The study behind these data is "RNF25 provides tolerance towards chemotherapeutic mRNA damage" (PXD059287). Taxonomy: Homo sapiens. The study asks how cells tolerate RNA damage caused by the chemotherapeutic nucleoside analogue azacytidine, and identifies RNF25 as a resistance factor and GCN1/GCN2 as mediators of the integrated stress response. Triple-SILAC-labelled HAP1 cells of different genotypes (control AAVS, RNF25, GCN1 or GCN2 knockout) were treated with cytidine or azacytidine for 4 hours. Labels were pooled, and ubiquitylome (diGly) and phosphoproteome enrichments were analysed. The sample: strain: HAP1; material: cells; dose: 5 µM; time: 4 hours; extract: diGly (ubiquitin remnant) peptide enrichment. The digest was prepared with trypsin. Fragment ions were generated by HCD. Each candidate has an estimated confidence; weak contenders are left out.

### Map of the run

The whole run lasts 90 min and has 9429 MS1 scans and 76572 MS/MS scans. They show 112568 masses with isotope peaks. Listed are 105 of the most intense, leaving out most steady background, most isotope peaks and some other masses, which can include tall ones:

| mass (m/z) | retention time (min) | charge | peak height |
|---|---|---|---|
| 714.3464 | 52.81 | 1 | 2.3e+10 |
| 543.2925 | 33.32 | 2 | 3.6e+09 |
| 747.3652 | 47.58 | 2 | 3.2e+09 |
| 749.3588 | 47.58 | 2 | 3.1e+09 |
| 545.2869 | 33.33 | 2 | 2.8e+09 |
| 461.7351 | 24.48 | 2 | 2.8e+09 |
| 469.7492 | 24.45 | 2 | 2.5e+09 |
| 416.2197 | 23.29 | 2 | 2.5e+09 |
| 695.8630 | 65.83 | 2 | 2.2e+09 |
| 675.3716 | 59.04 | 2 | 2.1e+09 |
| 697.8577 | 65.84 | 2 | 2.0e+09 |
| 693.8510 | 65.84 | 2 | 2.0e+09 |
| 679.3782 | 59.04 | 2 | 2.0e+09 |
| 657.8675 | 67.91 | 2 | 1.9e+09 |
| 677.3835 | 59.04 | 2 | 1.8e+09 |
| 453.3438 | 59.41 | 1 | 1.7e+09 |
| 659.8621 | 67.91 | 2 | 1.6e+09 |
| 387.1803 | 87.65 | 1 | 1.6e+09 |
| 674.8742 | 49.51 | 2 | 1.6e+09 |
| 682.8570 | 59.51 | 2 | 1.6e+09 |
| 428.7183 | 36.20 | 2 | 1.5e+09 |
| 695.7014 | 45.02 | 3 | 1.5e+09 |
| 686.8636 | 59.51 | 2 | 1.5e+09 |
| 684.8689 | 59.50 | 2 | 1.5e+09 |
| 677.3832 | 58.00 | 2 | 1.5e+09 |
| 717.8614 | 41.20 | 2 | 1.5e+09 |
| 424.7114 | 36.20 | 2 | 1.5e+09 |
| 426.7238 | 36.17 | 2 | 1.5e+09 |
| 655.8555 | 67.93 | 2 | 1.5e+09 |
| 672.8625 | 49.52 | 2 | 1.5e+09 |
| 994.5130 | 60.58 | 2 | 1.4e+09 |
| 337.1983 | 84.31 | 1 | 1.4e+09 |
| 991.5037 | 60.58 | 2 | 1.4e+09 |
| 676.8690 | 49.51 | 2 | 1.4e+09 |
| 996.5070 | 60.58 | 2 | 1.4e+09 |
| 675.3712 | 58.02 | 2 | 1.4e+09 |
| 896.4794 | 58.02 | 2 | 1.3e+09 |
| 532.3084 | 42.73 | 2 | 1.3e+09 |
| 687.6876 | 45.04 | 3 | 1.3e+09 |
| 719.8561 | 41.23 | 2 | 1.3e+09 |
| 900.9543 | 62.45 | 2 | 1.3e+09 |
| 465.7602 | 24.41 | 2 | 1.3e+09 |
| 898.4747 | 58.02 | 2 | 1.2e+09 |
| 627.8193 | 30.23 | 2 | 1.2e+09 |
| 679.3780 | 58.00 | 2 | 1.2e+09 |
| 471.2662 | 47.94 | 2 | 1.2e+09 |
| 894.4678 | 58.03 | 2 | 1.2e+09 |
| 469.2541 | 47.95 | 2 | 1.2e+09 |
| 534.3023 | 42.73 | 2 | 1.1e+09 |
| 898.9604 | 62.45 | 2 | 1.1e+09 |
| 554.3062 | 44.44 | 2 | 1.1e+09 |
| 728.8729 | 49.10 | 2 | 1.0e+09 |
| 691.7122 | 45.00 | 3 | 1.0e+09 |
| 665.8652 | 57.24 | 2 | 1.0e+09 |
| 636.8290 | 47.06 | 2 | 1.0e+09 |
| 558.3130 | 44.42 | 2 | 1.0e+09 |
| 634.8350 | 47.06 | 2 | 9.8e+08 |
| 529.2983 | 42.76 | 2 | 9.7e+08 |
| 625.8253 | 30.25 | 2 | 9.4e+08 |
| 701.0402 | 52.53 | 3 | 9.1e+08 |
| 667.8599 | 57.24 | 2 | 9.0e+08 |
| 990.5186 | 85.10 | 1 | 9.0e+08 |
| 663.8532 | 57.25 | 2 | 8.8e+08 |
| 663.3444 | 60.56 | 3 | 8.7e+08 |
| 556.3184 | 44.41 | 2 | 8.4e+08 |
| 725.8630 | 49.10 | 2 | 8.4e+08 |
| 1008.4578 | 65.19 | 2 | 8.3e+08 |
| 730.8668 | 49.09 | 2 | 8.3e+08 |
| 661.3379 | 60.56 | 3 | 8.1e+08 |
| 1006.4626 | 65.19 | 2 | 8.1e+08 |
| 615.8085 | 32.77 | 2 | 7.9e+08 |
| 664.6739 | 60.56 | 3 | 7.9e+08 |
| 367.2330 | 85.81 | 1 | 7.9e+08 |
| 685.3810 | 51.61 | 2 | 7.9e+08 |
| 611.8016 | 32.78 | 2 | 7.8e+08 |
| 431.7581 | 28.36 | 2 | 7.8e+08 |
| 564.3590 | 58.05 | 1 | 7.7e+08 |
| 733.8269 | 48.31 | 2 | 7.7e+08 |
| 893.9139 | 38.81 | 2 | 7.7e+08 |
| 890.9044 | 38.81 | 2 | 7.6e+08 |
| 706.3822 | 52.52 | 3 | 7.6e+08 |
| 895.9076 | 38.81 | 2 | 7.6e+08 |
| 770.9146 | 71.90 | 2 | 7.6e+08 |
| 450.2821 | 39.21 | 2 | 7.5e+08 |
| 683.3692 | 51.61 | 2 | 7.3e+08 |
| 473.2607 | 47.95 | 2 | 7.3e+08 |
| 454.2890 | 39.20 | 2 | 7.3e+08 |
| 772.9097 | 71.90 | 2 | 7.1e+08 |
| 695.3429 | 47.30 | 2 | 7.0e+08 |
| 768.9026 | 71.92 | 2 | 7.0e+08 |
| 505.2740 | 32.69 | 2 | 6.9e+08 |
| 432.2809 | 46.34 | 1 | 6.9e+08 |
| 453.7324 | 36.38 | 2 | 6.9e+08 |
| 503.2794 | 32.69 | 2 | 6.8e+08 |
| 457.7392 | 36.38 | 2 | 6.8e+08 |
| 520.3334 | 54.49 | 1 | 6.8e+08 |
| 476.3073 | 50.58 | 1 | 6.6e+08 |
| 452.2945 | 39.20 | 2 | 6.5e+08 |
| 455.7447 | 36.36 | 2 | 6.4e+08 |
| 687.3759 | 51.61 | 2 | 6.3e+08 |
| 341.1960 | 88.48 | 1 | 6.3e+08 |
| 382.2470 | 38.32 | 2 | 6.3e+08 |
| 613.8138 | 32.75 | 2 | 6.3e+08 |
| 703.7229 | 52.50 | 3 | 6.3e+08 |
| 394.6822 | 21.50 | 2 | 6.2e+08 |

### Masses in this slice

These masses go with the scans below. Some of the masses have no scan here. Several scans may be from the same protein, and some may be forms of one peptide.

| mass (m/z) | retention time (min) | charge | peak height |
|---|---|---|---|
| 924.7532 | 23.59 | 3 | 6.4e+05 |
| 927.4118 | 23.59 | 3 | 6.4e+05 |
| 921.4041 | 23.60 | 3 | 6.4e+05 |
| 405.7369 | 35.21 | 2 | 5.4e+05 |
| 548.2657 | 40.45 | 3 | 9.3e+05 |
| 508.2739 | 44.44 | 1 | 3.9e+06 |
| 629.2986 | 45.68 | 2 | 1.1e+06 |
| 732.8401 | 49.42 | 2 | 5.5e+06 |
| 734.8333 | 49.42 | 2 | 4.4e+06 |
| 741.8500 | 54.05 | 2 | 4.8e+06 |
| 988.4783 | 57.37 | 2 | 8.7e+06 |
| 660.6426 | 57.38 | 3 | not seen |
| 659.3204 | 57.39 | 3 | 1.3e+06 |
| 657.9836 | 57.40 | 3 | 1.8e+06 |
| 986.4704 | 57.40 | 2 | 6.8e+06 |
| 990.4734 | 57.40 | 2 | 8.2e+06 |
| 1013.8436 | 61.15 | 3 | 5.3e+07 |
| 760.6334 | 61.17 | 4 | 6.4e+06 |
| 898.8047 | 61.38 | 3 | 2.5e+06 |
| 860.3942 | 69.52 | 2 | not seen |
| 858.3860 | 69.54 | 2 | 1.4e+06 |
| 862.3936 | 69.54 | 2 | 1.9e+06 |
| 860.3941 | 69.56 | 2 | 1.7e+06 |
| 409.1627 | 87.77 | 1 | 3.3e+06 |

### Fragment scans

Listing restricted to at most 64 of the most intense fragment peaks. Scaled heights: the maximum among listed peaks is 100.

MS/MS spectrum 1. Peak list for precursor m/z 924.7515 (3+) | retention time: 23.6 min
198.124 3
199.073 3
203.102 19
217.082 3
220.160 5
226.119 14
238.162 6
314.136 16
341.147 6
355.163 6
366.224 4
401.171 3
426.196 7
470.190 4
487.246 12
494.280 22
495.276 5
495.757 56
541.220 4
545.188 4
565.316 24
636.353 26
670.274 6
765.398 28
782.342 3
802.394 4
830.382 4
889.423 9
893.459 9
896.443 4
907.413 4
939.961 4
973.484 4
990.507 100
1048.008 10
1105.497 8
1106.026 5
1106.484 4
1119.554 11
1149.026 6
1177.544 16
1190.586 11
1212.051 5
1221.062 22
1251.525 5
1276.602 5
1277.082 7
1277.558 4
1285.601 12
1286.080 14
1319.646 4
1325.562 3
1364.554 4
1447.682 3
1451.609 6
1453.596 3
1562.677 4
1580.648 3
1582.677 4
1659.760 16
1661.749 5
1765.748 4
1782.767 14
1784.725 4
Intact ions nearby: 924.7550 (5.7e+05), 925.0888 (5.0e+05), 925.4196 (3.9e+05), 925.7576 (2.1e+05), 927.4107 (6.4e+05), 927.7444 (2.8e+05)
Peak assignments:
238.162 y2
366.224 y3
494.280 y5
565.316 y6
636.353 y7
765.398 y8
893.459 y9
990.507 y10
495.757 y10^2
1119.554 y11
1190.586 y12
1319.646 y13
1447.682 y14
1659.760 y16
830.382 y16^2
896.443 y17^2
939.961 y18^2
1048.008 y20^2
1105.497 y21^2
1149.026 y22^2
1177.544 y23^2
1221.062 y24^2
1285.601 y25^2
203.102 b2
1325.562 b13
1453.596 b14
1582.677 b15
1782.767 b17
973.484 y10-NH3
487.246 y10-NH3^2
1212.051 y24-H2O^2
1277.082 y25-NH3^2
314.136 b3-H2O
401.171 b4-H2O
1765.748 b17-NH3
198.124 int PQ-CO
199.073 int ES-H2O
217.082 int ES
220.160 int SK(+4.03)
226.119 int PQ
341.147 int PDQ
355.163 int EPQ
426.196 int AEPQ
470.190 int PDQE
670.274 int PDQEAE
Proposed peptide: TTESGSDSESK(+4.03)PDQEAEPQEAAGAQGR(+6.02)
Estimated confidence: 99%
Other contenders: nothing close

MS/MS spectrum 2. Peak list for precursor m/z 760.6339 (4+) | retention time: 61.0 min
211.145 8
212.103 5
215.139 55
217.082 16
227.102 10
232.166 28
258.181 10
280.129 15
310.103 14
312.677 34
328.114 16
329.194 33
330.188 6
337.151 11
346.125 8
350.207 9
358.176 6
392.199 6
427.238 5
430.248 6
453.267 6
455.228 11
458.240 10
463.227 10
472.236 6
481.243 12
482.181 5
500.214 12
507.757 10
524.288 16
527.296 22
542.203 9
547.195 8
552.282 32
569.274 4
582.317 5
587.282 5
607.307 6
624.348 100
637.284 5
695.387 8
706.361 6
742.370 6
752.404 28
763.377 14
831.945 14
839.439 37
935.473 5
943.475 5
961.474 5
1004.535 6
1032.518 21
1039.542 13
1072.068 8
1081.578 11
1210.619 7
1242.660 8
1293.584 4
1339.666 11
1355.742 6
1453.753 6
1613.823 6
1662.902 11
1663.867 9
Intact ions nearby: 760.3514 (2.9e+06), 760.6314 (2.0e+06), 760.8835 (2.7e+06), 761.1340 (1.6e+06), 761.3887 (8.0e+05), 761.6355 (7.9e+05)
Peak assignments:
329.194 y3
527.296 y5
624.348 y6
312.677 y6^2
695.387 y7
752.404 y8
839.439 y9
1081.578 y10
1210.619 y11
1339.666 y12
831.945 y15^2
1072.068 y21^2
217.082 b2
346.125 b3
637.284 b6
328.114 b3-H2O
211.145 int PL
212.103 int PGG
227.102 int EP
358.176 int PPY
455.228 int PPPY
458.240 int K(+114.04)SGA
481.243 int PGGPTA
552.282 int PPPPY
569.274 int PPYPGG
582.317 int PLLEE
Proposed peptide: (+42.01)-SSEPPPPYPGGPTAPLLEEK(+114.04)SGAPPTPGR
Estimated confidence: 99%
Other contenders: nothing close

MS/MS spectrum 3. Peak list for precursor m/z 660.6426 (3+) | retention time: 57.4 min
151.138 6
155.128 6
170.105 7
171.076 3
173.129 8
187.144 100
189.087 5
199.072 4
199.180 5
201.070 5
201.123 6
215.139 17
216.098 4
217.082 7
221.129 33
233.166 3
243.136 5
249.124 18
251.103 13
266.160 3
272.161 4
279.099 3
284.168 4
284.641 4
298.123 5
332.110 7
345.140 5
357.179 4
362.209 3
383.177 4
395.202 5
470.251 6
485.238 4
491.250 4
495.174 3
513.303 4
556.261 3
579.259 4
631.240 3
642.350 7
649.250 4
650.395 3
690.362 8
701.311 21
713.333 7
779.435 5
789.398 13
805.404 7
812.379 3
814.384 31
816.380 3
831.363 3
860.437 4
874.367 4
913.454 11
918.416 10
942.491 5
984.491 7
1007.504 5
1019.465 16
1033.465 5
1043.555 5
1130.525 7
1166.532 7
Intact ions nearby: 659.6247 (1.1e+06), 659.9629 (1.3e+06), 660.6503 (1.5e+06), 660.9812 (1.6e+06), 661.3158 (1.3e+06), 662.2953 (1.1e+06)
Peak assignments:
155.128 y1
284.168 y2
470.251 y3
713.333 y5
814.384 y6
913.454 y7
984.491 y8
249.124 b2
362.209 b3
491.250 b4
266.160 y2-H2O
221.129 a2
272.161 int TAV
345.140 int TNE
Proposed peptide: TFLETSTDTAVTNEWEK(+8.01)
Estimated confidence: 90%
Other contenders: nothing close

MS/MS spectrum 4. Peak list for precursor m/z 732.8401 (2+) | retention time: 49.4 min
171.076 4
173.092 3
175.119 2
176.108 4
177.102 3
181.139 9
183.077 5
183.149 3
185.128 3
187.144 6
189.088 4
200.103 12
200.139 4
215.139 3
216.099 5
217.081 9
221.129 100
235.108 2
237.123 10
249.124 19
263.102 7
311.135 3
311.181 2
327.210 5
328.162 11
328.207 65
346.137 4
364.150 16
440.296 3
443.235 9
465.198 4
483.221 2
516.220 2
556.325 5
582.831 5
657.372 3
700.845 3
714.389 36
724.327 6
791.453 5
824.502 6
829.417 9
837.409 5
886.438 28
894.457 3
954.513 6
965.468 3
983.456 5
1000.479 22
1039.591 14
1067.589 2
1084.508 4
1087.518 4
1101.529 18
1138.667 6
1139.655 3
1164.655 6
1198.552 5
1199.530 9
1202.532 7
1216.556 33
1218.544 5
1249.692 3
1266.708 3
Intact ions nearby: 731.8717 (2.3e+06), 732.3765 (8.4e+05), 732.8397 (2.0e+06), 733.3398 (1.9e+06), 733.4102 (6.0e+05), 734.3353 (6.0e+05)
Peak assignments:
181.139 y1
328.207 y2
443.235 y3
556.325 y4
657.372 y5
714.389 y6
829.417 y7
886.438 y8
1000.479 y9
1101.529 y10
1216.556 y11
249.124 b2
364.150 b3
465.198 b4
311.181 y2-NH3
983.456 y9-NH3
1084.508 y10-NH3
1198.552 y11-H2O
1199.530 y11-NH3
346.137 b3-H2O
221.129 a2
724.327 p-NH3^2
187.144 int TI-CO
189.088 int DT-CO
215.139 int TI
216.099 int TN
217.081 int DT
235.108 int FD-CO
263.102 int FD
Proposed peptide: TFDTNGDGTIDFR(+6.02)
Estimated confidence: 99%
Other contenders: nothing close

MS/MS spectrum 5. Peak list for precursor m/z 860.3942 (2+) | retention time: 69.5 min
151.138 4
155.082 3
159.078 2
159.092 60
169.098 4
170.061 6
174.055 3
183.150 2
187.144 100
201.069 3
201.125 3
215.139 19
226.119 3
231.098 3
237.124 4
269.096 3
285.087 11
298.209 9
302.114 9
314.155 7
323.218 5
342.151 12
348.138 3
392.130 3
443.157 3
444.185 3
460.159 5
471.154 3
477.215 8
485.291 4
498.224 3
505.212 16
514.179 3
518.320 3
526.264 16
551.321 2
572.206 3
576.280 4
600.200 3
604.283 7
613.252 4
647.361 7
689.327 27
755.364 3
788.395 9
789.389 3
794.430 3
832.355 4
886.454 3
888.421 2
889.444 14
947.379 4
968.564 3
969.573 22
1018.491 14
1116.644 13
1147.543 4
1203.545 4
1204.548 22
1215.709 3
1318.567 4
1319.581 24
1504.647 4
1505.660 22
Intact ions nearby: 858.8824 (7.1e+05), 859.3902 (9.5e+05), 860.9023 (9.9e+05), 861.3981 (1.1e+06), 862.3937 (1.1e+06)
Peak assignments:
151.138 y1
298.209 y2
526.264 y3
689.327 y4
788.395 y5
889.444 y6
1018.491 y7
1147.543 y8
1204.548 y9
1319.581 y10
1505.660 y11
215.139 b2
187.144 a2
201.125 int TV
231.098 int ET
302.114 int WD
392.130 int YC[+125.0477]
159.092 immonium W
Proposed peptide: TIWDGEETVYC[+125.0477]FK[+4.0251]
Estimated confidence: 90%
Other contenders: nothing close

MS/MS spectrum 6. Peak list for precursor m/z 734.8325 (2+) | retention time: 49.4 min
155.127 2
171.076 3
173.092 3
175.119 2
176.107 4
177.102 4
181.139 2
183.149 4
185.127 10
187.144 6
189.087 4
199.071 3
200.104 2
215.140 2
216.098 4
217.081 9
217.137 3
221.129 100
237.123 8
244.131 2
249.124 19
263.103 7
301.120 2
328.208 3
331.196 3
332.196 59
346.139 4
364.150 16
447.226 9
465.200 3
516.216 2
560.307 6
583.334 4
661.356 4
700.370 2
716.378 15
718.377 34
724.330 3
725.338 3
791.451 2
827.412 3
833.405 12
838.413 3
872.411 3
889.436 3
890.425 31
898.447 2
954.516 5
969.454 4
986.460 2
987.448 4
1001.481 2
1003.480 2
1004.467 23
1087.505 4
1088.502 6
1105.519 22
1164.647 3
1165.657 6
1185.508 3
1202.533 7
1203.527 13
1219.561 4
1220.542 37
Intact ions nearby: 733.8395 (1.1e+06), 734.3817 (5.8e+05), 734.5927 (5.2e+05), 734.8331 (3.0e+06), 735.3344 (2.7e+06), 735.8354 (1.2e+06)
Compared with scan 4, this peptide measures about 3.98 Da heavier. Recurring here: that scan's b2, b3 and b4. Moved by the same mass: that scan's y1 to 185.127, y2 to 332.196, y3 to 447.226, y4 to 560.307, y5 to 661.356.
Peak assignments:
185.127 y1
332.196 y2
447.226 y3
560.307 y4
661.356 y5
718.377 y6
833.405 y7
890.425 y8
1004.467 y9
1105.519 y10
1220.542 y11
249.124 b2
364.150 b3
465.200 b4
700.370 y6-H2O
872.411 y8-H2O
986.460 y9-H2O
987.448 y9-NH3
1087.505 y10-H2O
1202.533 y11-H2O
1203.527 y11-NH3
346.139 b3-H2O
221.129 a2
187.144 int TI-CO
189.087 int DT-CO
199.071 int DT-H2O
215.140 int TI
216.098 int TN
217.081 int DT
263.103 int FD
Proposed peptide: TFDTNGDGTIDFR(+10.01)
Estimated confidence: 99%
Other contenders: nothing close

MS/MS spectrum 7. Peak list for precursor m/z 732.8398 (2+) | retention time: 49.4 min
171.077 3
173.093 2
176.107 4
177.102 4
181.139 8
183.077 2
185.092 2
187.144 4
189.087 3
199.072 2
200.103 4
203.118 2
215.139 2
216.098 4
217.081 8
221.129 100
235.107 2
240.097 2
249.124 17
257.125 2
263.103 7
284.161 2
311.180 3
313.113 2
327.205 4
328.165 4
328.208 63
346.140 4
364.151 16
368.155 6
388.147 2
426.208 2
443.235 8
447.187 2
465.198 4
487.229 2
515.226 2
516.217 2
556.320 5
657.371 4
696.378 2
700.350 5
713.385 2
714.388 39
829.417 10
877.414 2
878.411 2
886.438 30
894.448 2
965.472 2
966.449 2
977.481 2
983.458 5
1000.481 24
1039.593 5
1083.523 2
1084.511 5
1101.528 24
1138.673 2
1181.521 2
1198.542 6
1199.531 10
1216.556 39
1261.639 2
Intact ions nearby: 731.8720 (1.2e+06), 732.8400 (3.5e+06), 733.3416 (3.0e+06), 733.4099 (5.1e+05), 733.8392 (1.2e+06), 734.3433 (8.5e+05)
Same precursor as scan 4 and at about the same time. The peaks in common include scan 4's y4, y5, y6, y7, y8, y9, y10 and y11.
Peak assignments:
181.139 y1
328.208 y2
443.235 y3
556.320 y4
657.371 y5
714.388 y6
829.417 y7
886.438 y8
1000.481 y9
1101.528 y10
1216.556 y11
249.124 b2
364.151 b3
465.198 b4
311.180 y2-NH3
426.208 y3-NH3
696.378 y6-H2O
983.458 y9-NH3
1083.523 y10-H2O
1084.511 y10-NH3
1198.542 y11-H2O
1199.531 y11-NH3
346.140 b3-H2O
447.187 b4-H2O
221.129 a2
187.144 int TI-CO
189.087 int DT-CO
199.072 int DT-H2O
215.139 int TI
216.098 int TN
217.081 int DT
235.107 int FD-CO
263.103 int FD
388.147 int DTNG
Proposed peptide: TFDTNGDGTIDFR(+6.02)
Estimated confidence: 99%
Other contenders: nothing close

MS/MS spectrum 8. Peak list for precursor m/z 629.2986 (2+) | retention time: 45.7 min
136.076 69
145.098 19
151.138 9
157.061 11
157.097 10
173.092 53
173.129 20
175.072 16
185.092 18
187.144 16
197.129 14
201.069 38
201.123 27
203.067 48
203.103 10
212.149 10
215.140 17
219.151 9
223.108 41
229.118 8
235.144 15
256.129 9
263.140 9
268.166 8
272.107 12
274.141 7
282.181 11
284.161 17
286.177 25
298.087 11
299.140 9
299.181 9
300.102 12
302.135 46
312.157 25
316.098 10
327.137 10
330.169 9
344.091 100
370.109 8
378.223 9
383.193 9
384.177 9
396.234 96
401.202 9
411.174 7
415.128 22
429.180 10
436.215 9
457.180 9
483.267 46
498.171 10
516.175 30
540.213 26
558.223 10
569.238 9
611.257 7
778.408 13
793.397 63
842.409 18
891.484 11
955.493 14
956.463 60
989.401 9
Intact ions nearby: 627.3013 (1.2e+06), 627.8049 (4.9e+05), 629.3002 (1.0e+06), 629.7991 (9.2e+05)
Peak assignments:
212.149 y2
299.181 y3
396.234 y4
483.267 y5
793.397 y7
956.463 y8
203.067 b2
302.135 b3
378.223 y4-H2O
175.072 a2
274.141 a3
136.076 immonium Y
Proposed peptide: SDVYYFSPSGK(+8.01)
Estimated confidence: 99%
Other contenders: nothing close

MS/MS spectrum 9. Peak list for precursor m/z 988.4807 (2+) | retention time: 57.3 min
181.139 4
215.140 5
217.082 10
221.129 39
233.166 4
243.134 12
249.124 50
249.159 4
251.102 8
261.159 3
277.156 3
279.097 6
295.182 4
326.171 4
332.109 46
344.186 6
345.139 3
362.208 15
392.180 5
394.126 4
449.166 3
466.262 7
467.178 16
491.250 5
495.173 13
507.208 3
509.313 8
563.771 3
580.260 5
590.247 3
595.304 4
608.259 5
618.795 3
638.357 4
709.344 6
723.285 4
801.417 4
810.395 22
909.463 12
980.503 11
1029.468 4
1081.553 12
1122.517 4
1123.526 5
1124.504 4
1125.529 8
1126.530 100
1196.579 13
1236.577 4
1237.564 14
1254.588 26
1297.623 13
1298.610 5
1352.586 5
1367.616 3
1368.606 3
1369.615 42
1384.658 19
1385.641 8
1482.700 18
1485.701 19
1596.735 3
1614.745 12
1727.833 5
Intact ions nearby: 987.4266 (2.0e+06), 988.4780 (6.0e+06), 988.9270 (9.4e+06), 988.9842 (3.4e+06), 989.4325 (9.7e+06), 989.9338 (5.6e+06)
Relative to scan 3, this peptide measures about 3.96 Da lighter. Recurring here: that scan's b2, b3 and b4.
Peak assignments:
466.262 y3
595.304 y4
709.344 y5
810.395 y6
909.463 y7
980.503 y8
1081.553 y9
1196.579 y10
1297.623 y11
1384.658 y12
1485.701 y13
1614.745 y14
1727.833 y15
249.124 b2
362.208 b3
491.250 b4
1596.735 y14-H2O
221.129 a2
345.139 int TNE
Proposed peptide: TFLETSTDTAVTNEWEK(+4.03)
Estimated confidence: 99%
Other contenders: nothing close

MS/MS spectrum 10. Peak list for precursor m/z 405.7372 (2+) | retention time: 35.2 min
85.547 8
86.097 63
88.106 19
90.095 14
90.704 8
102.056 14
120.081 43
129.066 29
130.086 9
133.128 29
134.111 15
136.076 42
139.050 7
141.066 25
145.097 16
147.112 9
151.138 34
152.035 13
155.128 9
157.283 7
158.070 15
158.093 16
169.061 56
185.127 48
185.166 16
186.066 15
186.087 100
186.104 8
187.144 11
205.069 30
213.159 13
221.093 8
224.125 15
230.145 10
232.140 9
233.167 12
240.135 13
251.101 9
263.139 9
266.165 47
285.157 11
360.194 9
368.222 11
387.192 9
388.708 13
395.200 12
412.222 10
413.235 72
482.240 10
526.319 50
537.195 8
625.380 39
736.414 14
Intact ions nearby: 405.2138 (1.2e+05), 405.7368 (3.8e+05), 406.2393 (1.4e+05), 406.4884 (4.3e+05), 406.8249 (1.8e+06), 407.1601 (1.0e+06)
Peak assignments:
151.138 y1
266.165 y2
413.235 y3
526.319 y4
625.380 y5
186.087 b2
285.157 b3
133.128 y1-H2O
134.111 y1-NH3
736.414 y6-NH3
368.222 y6-H2O^2
169.061 b2-NH3
158.093 a2
185.166 int VL-CO
213.159 int VL
86.097 immonium L/I
120.081 immonium F
Proposed peptide: GQVLFDK(+4.03)
Estimated confidence: 99%
Other contenders: nothing close

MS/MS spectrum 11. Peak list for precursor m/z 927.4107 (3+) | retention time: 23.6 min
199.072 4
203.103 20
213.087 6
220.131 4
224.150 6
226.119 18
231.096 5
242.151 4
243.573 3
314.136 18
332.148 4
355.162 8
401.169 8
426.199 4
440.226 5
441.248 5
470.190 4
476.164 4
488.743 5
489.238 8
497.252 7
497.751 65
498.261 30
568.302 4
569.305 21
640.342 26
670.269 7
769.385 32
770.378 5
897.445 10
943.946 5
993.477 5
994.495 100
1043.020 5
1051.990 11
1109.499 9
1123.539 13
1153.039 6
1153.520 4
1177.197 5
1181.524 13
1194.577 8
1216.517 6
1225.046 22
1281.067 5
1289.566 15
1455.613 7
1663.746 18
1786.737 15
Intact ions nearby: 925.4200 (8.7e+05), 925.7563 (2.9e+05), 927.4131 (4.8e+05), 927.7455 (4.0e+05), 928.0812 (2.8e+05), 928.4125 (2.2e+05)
Compared with scan 1, the neutral mass is about 7.98 Da heavier. Recurring here: scan 1's b2. Shifted by that mass, divided by the ion's charge: scan 1's y18^2 to 943.946, y20^2 to 1051.990, y21^2 to 1109.499, y23^2 to 1181.524, y24^2 to 1225.046.
Peak assignments:
242.151 y2
441.248 y4
498.261 y5
569.305 y6
640.342 y7
769.385 y8
897.445 y9
994.495 y10
497.751 y10^2
1123.539 y11
1194.577 y12
1663.746 y16
943.946 y18^2
1051.990 y20^2
1109.499 y21^2
1181.524 y23^2
1225.046 y24^2
1289.566 y25^2
203.103 b2
332.148 b3
1786.737 b17
488.743 y10-H2O^2
489.238 y10-NH3^2
1281.067 y25-NH3^2
314.136 b3-H2O
401.169 b4-H2O
213.087 int PD
224.150 int SK(+8.01)
226.119 int PQ
231.096 int TE
355.162 int EPQ
426.199 int AEPQ
440.226 int SESK(+8.01)
470.190 int PDQE
670.269 int PDQEAE
Proposed peptide: TTESGSDSESK(+8.01)PDQEAEPQEAAGAQGR(+10.01)
Estimated confidence: 99%
Other contenders: nothing close

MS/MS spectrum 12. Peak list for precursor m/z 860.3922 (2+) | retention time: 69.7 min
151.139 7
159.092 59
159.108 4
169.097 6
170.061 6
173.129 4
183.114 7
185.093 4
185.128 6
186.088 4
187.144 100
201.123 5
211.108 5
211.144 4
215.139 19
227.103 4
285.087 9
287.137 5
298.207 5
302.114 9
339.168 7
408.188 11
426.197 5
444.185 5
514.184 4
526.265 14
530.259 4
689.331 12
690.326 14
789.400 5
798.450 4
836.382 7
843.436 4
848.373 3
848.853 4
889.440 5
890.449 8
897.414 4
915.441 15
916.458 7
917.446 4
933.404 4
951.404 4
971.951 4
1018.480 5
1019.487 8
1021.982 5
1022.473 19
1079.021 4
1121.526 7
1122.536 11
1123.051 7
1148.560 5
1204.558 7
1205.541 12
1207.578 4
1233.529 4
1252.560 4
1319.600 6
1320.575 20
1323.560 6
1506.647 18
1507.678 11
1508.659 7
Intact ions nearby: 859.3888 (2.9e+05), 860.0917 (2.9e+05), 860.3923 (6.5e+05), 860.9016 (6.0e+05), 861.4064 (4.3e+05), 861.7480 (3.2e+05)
Same precursor as scan 5 and at about the same time. Recurring here: scan 5's y1, y2, y3, y4, y6, y7, y9 and y10.
Peak assignments:
151.139 y1
298.207 y2
526.265 y3
689.331 y4
889.440 y6
1018.480 y7
1204.558 y9
1319.600 y10
215.139 b2
187.144 a2
159.092 immonium W
Proposed peptide: TIWDGEETVYC[+125.0477]FK[+4.0251]
Estimated confidence: 85%
Other contenders: something else 15%

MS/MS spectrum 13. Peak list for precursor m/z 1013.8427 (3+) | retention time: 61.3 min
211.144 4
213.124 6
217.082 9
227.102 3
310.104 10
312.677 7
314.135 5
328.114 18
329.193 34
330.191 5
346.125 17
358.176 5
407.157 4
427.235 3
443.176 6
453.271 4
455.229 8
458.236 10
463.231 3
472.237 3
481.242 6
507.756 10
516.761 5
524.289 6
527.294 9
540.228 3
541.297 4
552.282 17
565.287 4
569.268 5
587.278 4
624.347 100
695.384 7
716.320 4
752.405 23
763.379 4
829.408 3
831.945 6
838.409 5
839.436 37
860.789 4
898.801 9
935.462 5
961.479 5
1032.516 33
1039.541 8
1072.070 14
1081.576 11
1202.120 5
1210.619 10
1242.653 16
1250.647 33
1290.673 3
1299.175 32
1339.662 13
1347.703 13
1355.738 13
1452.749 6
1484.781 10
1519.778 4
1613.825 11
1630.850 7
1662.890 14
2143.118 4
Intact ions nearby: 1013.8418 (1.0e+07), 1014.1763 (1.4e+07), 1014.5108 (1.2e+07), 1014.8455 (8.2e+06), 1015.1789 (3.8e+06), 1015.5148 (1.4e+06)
Same neutral mass as scan 2, at another charge and at about the same time. Shared peaks include that scan's y7, y8, y9, y10, y11, y12, y15^2 and y21^2.
Peak assignments:
329.193 y3
527.294 y5
624.347 y6
312.677 y6^2
695.384 y7
752.405 y8
839.436 y9
1081.576 y10
541.297 y10^2
1210.619 y11
1339.662 y12
1452.749 y13
1662.890 y15
831.945 y15^2
2143.118 y21
1072.070 y21^2
1202.120 y23^2
1250.647 y24^2
1299.175 y25^2
1347.703 y26^2
898.801 y26^3
217.082 b2
346.125 b3
443.176 b4
540.228 b5
328.114 b3-H2O
716.320 b7-H2O
211.144 int PL
227.102 int EP
314.135 int SEP
358.176 int PPY
453.271 int PLLE
455.229 int PPPY
458.236 int K(+114.04)SGA
481.242 int PGGPTA
552.282 int PPPPY
569.268 int PPYPGG
Proposed peptide: (+42.01)-SSEPPPPYPGGPTAPLLEEK(+114.04)SGAPPTPGR
Estimated confidence: 99%
Other contenders: nothing close

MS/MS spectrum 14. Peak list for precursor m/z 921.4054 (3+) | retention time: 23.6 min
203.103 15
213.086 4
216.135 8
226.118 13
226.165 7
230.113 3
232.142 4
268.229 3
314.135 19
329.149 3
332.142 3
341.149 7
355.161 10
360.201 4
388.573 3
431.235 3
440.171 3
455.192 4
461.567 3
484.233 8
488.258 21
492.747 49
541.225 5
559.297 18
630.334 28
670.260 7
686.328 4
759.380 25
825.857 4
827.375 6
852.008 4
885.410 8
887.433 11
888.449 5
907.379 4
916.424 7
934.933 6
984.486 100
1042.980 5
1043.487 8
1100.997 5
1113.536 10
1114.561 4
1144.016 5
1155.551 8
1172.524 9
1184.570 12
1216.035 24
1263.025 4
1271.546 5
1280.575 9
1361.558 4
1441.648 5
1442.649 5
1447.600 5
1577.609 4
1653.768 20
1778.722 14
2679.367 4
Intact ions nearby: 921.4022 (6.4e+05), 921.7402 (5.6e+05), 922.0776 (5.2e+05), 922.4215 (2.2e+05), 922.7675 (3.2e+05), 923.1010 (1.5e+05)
Against scan 1, the neutral mass is about 10.04 Da lighter. Recurring here: scan 1's b2. Moved by the same mass, divided by the ion's charge: that scan's y18^2 to 934.933, y20^2 to 1042.980, y22^2 to 1144.016, y23^2 to 1172.524, y24^2 to 1216.035.
Peak assignments:
232.142 y2
360.201 y3
431.235 y4
488.258 y5
559.297 y6
630.334 y7
759.380 y8
887.433 y9
984.486 y10
492.747 y10^2
1113.536 y11
1184.570 y12
1441.648 y14
1653.768 y16
827.375 y16^2
934.933 y18^2
1042.980 y20^2
1144.016 y22^2
1172.524 y23^2
1216.035 y24^2
1280.575 y25^2
203.103 b2
332.142 b3
1778.722 b17
484.233 y10-NH3^2
1271.546 y25-H2O^2
314.135 b3-H2O
213.086 int PD
216.135 int SK
226.118 int PQ
329.149 int QEA
341.149 int PDQ
355.161 int EPQ
541.225 int PDQEA
1043.487 y20^2+i
1442.649 y14+i
Proposed peptide: TTESGSDSESKPDQEAEPQEAAGAQGR
Estimated confidence: 99%
Other contenders: nothing close

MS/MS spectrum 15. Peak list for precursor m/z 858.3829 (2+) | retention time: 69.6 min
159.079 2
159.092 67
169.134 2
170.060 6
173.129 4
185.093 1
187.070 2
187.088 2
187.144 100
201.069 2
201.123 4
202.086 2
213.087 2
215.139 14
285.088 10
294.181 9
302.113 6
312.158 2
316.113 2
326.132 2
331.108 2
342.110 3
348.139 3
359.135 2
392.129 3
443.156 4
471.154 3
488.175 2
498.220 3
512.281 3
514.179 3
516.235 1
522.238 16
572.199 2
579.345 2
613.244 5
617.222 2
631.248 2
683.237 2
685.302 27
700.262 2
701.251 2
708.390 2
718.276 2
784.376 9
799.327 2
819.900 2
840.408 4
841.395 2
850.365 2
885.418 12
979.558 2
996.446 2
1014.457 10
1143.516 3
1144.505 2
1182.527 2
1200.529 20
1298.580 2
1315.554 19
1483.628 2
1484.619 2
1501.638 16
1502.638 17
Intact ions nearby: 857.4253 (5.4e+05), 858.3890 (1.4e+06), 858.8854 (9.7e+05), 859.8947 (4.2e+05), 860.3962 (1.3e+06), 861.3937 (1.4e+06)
Relative to scan 12, the neutral mass is about 4.02 Da lighter. The peaks in common include scan 12's b2. Moved by the same mass: scan 12's y2 to 294.181, y3 to 522.238, y4 to 685.302, y6 to 885.418, y7 to 1014.457.
Peak assignments:
294.181 y2
522.238 y3
685.302 y4
784.376 y5
885.418 y6
1014.457 y7
1143.516 y8
1200.529 y9
1315.554 y10
1501.638 y11
215.139 b2
996.446 y7-H2O
1182.527 y9-H2O
1483.628 y11-H2O
1484.619 y11-NH3
187.144 a2
173.129 int TV-CO
187.070 int GE
201.123 int TV
302.113 int WD
316.113 int GEE
359.135 int WDG
392.129 int YC[+125.0477]
488.175 int WDGE
159.092 immonium W
1502.638 y11+i
Proposed peptide: TIWDGEETVYC[+125.0477]FK
Estimated confidence: 90%
Other contenders: nothing close

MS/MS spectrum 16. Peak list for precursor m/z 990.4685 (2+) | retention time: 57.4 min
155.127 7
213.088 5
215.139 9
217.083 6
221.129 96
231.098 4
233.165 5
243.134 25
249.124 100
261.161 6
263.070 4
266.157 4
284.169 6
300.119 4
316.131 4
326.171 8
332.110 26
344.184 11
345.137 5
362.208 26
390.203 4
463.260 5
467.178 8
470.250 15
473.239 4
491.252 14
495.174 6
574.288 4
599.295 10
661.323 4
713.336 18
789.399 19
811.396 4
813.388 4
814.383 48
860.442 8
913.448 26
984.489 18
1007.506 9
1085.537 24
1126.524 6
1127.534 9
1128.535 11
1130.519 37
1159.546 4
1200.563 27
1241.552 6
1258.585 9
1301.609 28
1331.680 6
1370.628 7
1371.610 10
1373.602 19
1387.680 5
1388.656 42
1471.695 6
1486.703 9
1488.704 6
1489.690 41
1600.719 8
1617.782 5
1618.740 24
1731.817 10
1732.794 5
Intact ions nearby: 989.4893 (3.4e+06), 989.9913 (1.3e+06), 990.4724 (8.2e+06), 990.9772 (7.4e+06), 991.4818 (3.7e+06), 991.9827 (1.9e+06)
Same neutral mass as scan 3, at another charge and at about the same time. Shared peaks include scan 3's b4, y1, y2, y3, y5, y6, y7 and y8.
Peak assignments:
155.127 y1
284.169 y2
470.250 y3
599.295 y4
713.336 y5
814.383 y6
913.448 y7
984.489 y8
1085.537 y9
1200.563 y10
1301.609 y11
1388.656 y12
1489.690 y13
1618.740 y14
1731.817 y15
249.124 b2
362.208 b3
491.252 b4
266.157 y2-H2O
1370.628 y12-H2O
1371.610 y12-NH3
1471.695 y13-H2O
1600.719 y14-H2O
473.239 b4-H2O
574.288 b5-H2O
661.323 b6-H2O
221.129 a2
463.260 a4
213.088 int ET-H2O
215.139 int LE-CO
217.083 int TD
231.098 int ET
233.165 int FL-CO
243.134 int LE
261.161 int FL
316.131 int EW
326.171 int LET-H2O
344.184 int LET
390.203 int FLE
Proposed peptide: TFLETSTDTAVTNEWEK(+8.01)
Estimated confidence: 99%
Other contenders: nothing close

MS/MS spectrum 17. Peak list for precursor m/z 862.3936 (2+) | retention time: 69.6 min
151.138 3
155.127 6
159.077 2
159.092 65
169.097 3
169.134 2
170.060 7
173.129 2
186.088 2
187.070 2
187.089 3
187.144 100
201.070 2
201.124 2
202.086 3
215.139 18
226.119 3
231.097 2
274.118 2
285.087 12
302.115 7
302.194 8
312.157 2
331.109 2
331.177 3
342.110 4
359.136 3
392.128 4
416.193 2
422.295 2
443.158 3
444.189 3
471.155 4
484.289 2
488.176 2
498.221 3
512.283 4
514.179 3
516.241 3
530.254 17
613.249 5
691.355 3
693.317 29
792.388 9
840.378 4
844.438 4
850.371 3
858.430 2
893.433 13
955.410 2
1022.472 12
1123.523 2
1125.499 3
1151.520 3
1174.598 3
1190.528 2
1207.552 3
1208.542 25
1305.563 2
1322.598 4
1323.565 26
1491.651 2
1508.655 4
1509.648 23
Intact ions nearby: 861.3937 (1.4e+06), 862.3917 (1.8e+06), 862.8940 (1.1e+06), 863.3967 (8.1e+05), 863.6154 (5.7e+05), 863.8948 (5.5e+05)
Relative to scan 15, this peptide measures about 8.02 Da heavier. Shared peaks include that scan's b2. Shifted by that mass: scan 15's y2 to 302.194, y3 to 530.254, y4 to 693.317, y5 to 792.388, y6 to 893.433.
Peak assignments:
155.127 y1
302.194 y2
530.254 y3
693.317 y4
792.388 y5
893.433 y6
1022.472 y7
1151.520 y8
1208.542 y9
1323.565 y10
1509.648 y11
215.139 b2
516.241 b4
1190.528 y9-H2O
1305.563 y10-H2O
187.144 a2
159.077 int GE-CO
173.129 int TV-CO
187.070 int GE
201.124 int TV
231.097 int ET
274.118 int WD-CO
302.115 int WD
359.136 int WDG
392.128 int YC[+125.0477]
488.176 int WDGE
159.092 immonium W
Proposed peptide: TIWDGEETVYC[+125.0477]FK[+8.0142]
Estimated confidence: 90%
Other contenders: nothing close

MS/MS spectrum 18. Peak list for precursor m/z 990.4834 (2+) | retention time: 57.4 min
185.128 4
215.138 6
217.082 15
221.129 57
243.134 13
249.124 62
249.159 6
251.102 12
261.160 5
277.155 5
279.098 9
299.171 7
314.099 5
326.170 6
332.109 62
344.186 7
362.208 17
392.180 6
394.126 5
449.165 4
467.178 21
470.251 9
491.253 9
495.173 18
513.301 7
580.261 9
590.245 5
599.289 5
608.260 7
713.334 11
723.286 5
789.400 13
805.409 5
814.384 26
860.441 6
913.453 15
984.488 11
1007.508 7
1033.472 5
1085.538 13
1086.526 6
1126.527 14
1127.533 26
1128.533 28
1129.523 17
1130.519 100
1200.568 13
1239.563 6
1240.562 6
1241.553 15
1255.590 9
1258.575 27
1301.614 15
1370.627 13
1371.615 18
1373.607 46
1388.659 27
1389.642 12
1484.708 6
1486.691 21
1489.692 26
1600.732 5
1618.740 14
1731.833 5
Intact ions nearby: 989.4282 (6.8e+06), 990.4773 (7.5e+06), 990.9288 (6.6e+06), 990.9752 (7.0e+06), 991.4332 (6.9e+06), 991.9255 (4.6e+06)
The same precursor as scan 16 and at about the same time. The peaks in common include scan 16's y8, y9, y10, y11, y12, y13, y14 and y15.
Peak assignments:
470.251 y3
599.289 y4
713.334 y5
814.384 y6
913.453 y7
984.488 y8
1085.538 y9
1200.568 y10
1301.614 y11
1388.659 y12
1489.692 y13
1618.740 y14
1731.833 y15
249.124 b2
362.208 b3
491.253 b4
1370.627 y12-H2O
1371.615 y12-NH3
1600.732 y14-H2O
221.129 a2
Proposed peptide: TFLETSTDTAVTNEWEK(+8.01)
Estimated confidence: 90%
Other contenders: nothing close

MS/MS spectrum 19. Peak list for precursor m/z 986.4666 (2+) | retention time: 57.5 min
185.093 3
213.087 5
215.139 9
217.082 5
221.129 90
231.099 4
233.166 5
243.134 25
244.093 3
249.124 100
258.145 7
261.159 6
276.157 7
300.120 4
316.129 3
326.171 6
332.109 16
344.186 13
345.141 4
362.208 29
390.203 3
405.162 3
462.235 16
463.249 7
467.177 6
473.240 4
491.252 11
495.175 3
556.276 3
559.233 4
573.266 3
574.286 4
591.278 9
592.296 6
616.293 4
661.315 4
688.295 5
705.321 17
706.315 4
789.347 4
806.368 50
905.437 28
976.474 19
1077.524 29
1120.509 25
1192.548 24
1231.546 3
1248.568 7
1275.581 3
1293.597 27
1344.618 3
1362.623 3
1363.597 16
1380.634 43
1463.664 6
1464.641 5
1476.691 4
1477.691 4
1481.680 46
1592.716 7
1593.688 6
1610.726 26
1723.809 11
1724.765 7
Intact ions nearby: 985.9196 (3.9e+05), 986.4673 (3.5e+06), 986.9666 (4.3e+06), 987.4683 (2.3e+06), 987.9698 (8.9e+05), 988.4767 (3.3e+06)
Compared with scan 9, the neutral mass is about 4.03 Da lighter. Recurring here: that scan's b2, b3 and b4. Shifted by that mass: scan 9's y3 to 462.235, y4 to 591.278, y5 to 705.321, y6 to 806.368, y7 to 905.437.
Peak assignments:
276.157 y2
462.235 y3
591.278 y4
705.321 y5
806.368 y6
905.437 y7
976.474 y8
1077.524 y9
1192.548 y10
1293.597 y11
1380.634 y12
1481.680 y13
1610.726 y14
1723.809 y15
249.124 b2
362.208 b3
491.252 b4
592.296 b5
258.145 y2-H2O
573.266 y4-H2O
688.295 y5-NH3
789.347 y6-NH3
1275.581 y11-H2O
1362.623 y12-H2O
1363.597 y12-NH3
1463.664 y13-H2O
1464.641 y13-NH3
1592.716 y14-H2O
1593.688 y14-NH3
473.240 b4-H2O
574.286 b5-H2O
661.315 b6-H2O
221.129 a2
213.087 int ET-H2O
215.139 int LE-CO
217.082 int TD
231.099 int ET
233.166 int FL-CO
243.134 int LE
244.093 int NE
261.159 int FL
316.129 int EW
345.141 int TNE
390.203 int FLE
405.162 int TSTD
Proposed peptide: TFLETSTDTAVTNEWEK
Estimated confidence: 99%
Other contenders: nothing close

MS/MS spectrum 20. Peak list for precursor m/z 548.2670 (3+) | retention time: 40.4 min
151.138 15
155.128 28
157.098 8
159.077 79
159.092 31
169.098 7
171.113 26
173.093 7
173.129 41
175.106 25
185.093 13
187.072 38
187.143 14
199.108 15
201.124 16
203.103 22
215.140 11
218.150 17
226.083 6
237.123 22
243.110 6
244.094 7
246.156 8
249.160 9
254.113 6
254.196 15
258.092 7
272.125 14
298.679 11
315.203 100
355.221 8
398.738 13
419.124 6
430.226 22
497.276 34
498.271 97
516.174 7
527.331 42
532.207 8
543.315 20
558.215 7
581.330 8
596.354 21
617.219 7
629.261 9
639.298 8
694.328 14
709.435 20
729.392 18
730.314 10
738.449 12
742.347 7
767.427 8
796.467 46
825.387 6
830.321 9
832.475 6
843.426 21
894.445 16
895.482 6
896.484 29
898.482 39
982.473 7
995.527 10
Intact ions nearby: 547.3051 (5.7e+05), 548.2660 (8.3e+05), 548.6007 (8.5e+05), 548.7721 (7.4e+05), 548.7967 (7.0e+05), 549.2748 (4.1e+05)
Peak assignments:
218.150 y2
315.203 y3
430.226 y4
543.315 y5
729.392 y6
843.426 y7
187.072 b2
558.215 b5
201.124 y2-NH3
159.077 a2
159.092 immonium W
Proposed peptide: DAENQK(+114.04)NWLDPAK
Estimated confidence: 99%
Other contenders: nothing close

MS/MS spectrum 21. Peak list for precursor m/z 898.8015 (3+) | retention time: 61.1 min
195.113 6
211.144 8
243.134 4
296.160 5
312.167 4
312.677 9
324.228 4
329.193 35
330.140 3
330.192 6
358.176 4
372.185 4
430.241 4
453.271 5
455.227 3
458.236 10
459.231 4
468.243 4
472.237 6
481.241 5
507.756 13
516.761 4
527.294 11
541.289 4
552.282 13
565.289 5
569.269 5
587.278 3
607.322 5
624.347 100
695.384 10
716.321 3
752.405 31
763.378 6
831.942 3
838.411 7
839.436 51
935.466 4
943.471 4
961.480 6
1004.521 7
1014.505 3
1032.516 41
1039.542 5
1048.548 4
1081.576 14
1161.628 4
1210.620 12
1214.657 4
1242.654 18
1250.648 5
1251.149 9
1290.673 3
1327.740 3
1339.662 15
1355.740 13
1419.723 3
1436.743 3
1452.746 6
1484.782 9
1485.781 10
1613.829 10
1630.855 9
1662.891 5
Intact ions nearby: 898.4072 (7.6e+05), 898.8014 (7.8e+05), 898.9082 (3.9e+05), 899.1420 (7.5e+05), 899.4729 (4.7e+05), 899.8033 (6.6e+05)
Against scan 13, this peptide measures about 345.12 Da lighter. Shared peaks include scan 13's y10, y10^2, y11, y12, y13, y15, y15^2 and y24^2.
Peak assignments:
329.193 y3
430.241 y4
527.294 y5
624.347 y6
312.677 y6^2
695.384 y7
752.405 y8
839.436 y9
1081.576 y10
541.289 y10^2
1210.620 y11
1339.662 y12
1452.746 y13
1662.891 y15
831.942 y15^2
1250.648 y24^2
195.113 b2
552.282 b5
763.378 b8
961.480 b10
1032.516 b11
1242.654 b13
1355.740 b14
1484.782 b15
1613.829 b16
312.167 y3-NH3
607.322 y6-NH3
943.471 b10-H2O
1014.505 b11-H2O
1004.521 a11
1214.657 a13
1327.740 a14
211.144 int PL
243.134 int LE
296.160 int PPT
324.228 int PLL
358.176 int PPY
372.185 int EK(+114.04)
453.271 int PLLE
455.227 int PPPY
458.236 int K(+114.04)SGA
481.241 int PGGPTA
569.269 int PPYPGG
1251.149 y24^2+i
1485.781 b15+i
Proposed peptide: PPPPYPGGPTAPLLEEK(+114.04)SGAPPTPGR
Estimated confidence: 99%
Other contenders: nothing close

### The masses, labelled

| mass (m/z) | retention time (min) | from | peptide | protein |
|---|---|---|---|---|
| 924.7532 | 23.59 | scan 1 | TTESGSDSESK(+4.03)PDQEAEPQEAAGAQGR(+6.02) | EPB41L3 |
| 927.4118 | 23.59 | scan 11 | TTESGSDSESK(+8.01)PDQEAEPQEAAGAQGR(+10.01) | EPB41L3 |
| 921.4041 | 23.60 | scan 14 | TTESGSDSESKPDQEAEPQEAAGAQGR | EPB41L3 |
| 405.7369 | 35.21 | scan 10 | GQVLFDK(+4.03) | EPB41L3 (or a close relative) |
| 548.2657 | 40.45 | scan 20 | DAENQK(+114.04)NWLDPAK | EPB41L3 |
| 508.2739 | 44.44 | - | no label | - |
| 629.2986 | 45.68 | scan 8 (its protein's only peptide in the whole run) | SDVYYFSPSGK(+8.01) | MBD2 (rests on one peptide) |
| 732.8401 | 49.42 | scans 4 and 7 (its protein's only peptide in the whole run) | TFDTNGDGTIDFR(+6.02) | HPCAL1 (rests on one peptide) |
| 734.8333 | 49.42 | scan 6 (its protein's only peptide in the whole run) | TFDTNGDGTIDFR(+10.01) | HPCAL1 (rests on one peptide) |
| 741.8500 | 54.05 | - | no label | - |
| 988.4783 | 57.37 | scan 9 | TFLETSTDTAVTNEWEK(+4.03) | EPB41L3 |
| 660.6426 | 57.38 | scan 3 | TFLETSTDTAVTNEWEK(+8.01) | EPB41L3 |
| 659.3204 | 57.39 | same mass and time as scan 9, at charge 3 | TFLETSTDTAVTNEWEK(+4.03) | EPB41L3 |
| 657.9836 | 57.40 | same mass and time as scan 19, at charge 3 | TFLETSTDTAVTNEWEK | EPB41L3 |
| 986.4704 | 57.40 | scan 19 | TFLETSTDTAVTNEWEK | EPB41L3 |
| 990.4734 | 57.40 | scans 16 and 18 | TFLETSTDTAVTNEWEK(+8.01) | EPB41L3 |
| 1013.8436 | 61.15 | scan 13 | (+42.01)-SSEPPPPYPGGPTAPLLEEK(+114.04)SGAPPTPGR | CDIP1 |
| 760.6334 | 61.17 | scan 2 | (+42.01)-SSEPPPPYPGGPTAPLLEEK(+114.04)SGAPPTPGR | CDIP1 |
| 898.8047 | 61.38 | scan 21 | PPPPYPGGPTAPLLEEK(+114.04)SGAPPTPGR | CDIP1 |
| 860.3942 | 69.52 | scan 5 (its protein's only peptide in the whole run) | TIWDGEETVYC[+125.0477]FK[+4.0251] | SIX5 (or a close relative) (rests on one peptide) |
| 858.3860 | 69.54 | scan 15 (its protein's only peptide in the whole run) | TIWDGEETVYC[+125.0477]FK | SIX5 (or a close relative) (rests on one peptide) |
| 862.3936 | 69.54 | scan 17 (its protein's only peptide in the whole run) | TIWDGEETVYC[+125.0477]FK[+8.0142] | SIX5 (or a close relative) (rests on one peptide) |
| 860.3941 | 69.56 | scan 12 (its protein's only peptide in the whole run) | TIWDGEETVYC[+125.0477]FK[+4.0251] | SIX5 (or a close relative) (rests on one peptide) |
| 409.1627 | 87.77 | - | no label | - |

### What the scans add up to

- Scans 1, 3, 9, 10, 11, 14, 16, 18, 19 and 20: 4 peptides of Band 4.1-like protein 3 (EPB41L3, Q9Y2J2). These scans cover residues 2-28, 132-138, 157-169 and 741-757 of its 1087 residues. 1 of the peptides could also come from a close relative.
- Scans 2, 13 and 21: 2 peptides of Cell death-inducing p53-target protein 1 (CDIP1, Q9H305). These scans cover residues 2-30 of its 208 residues.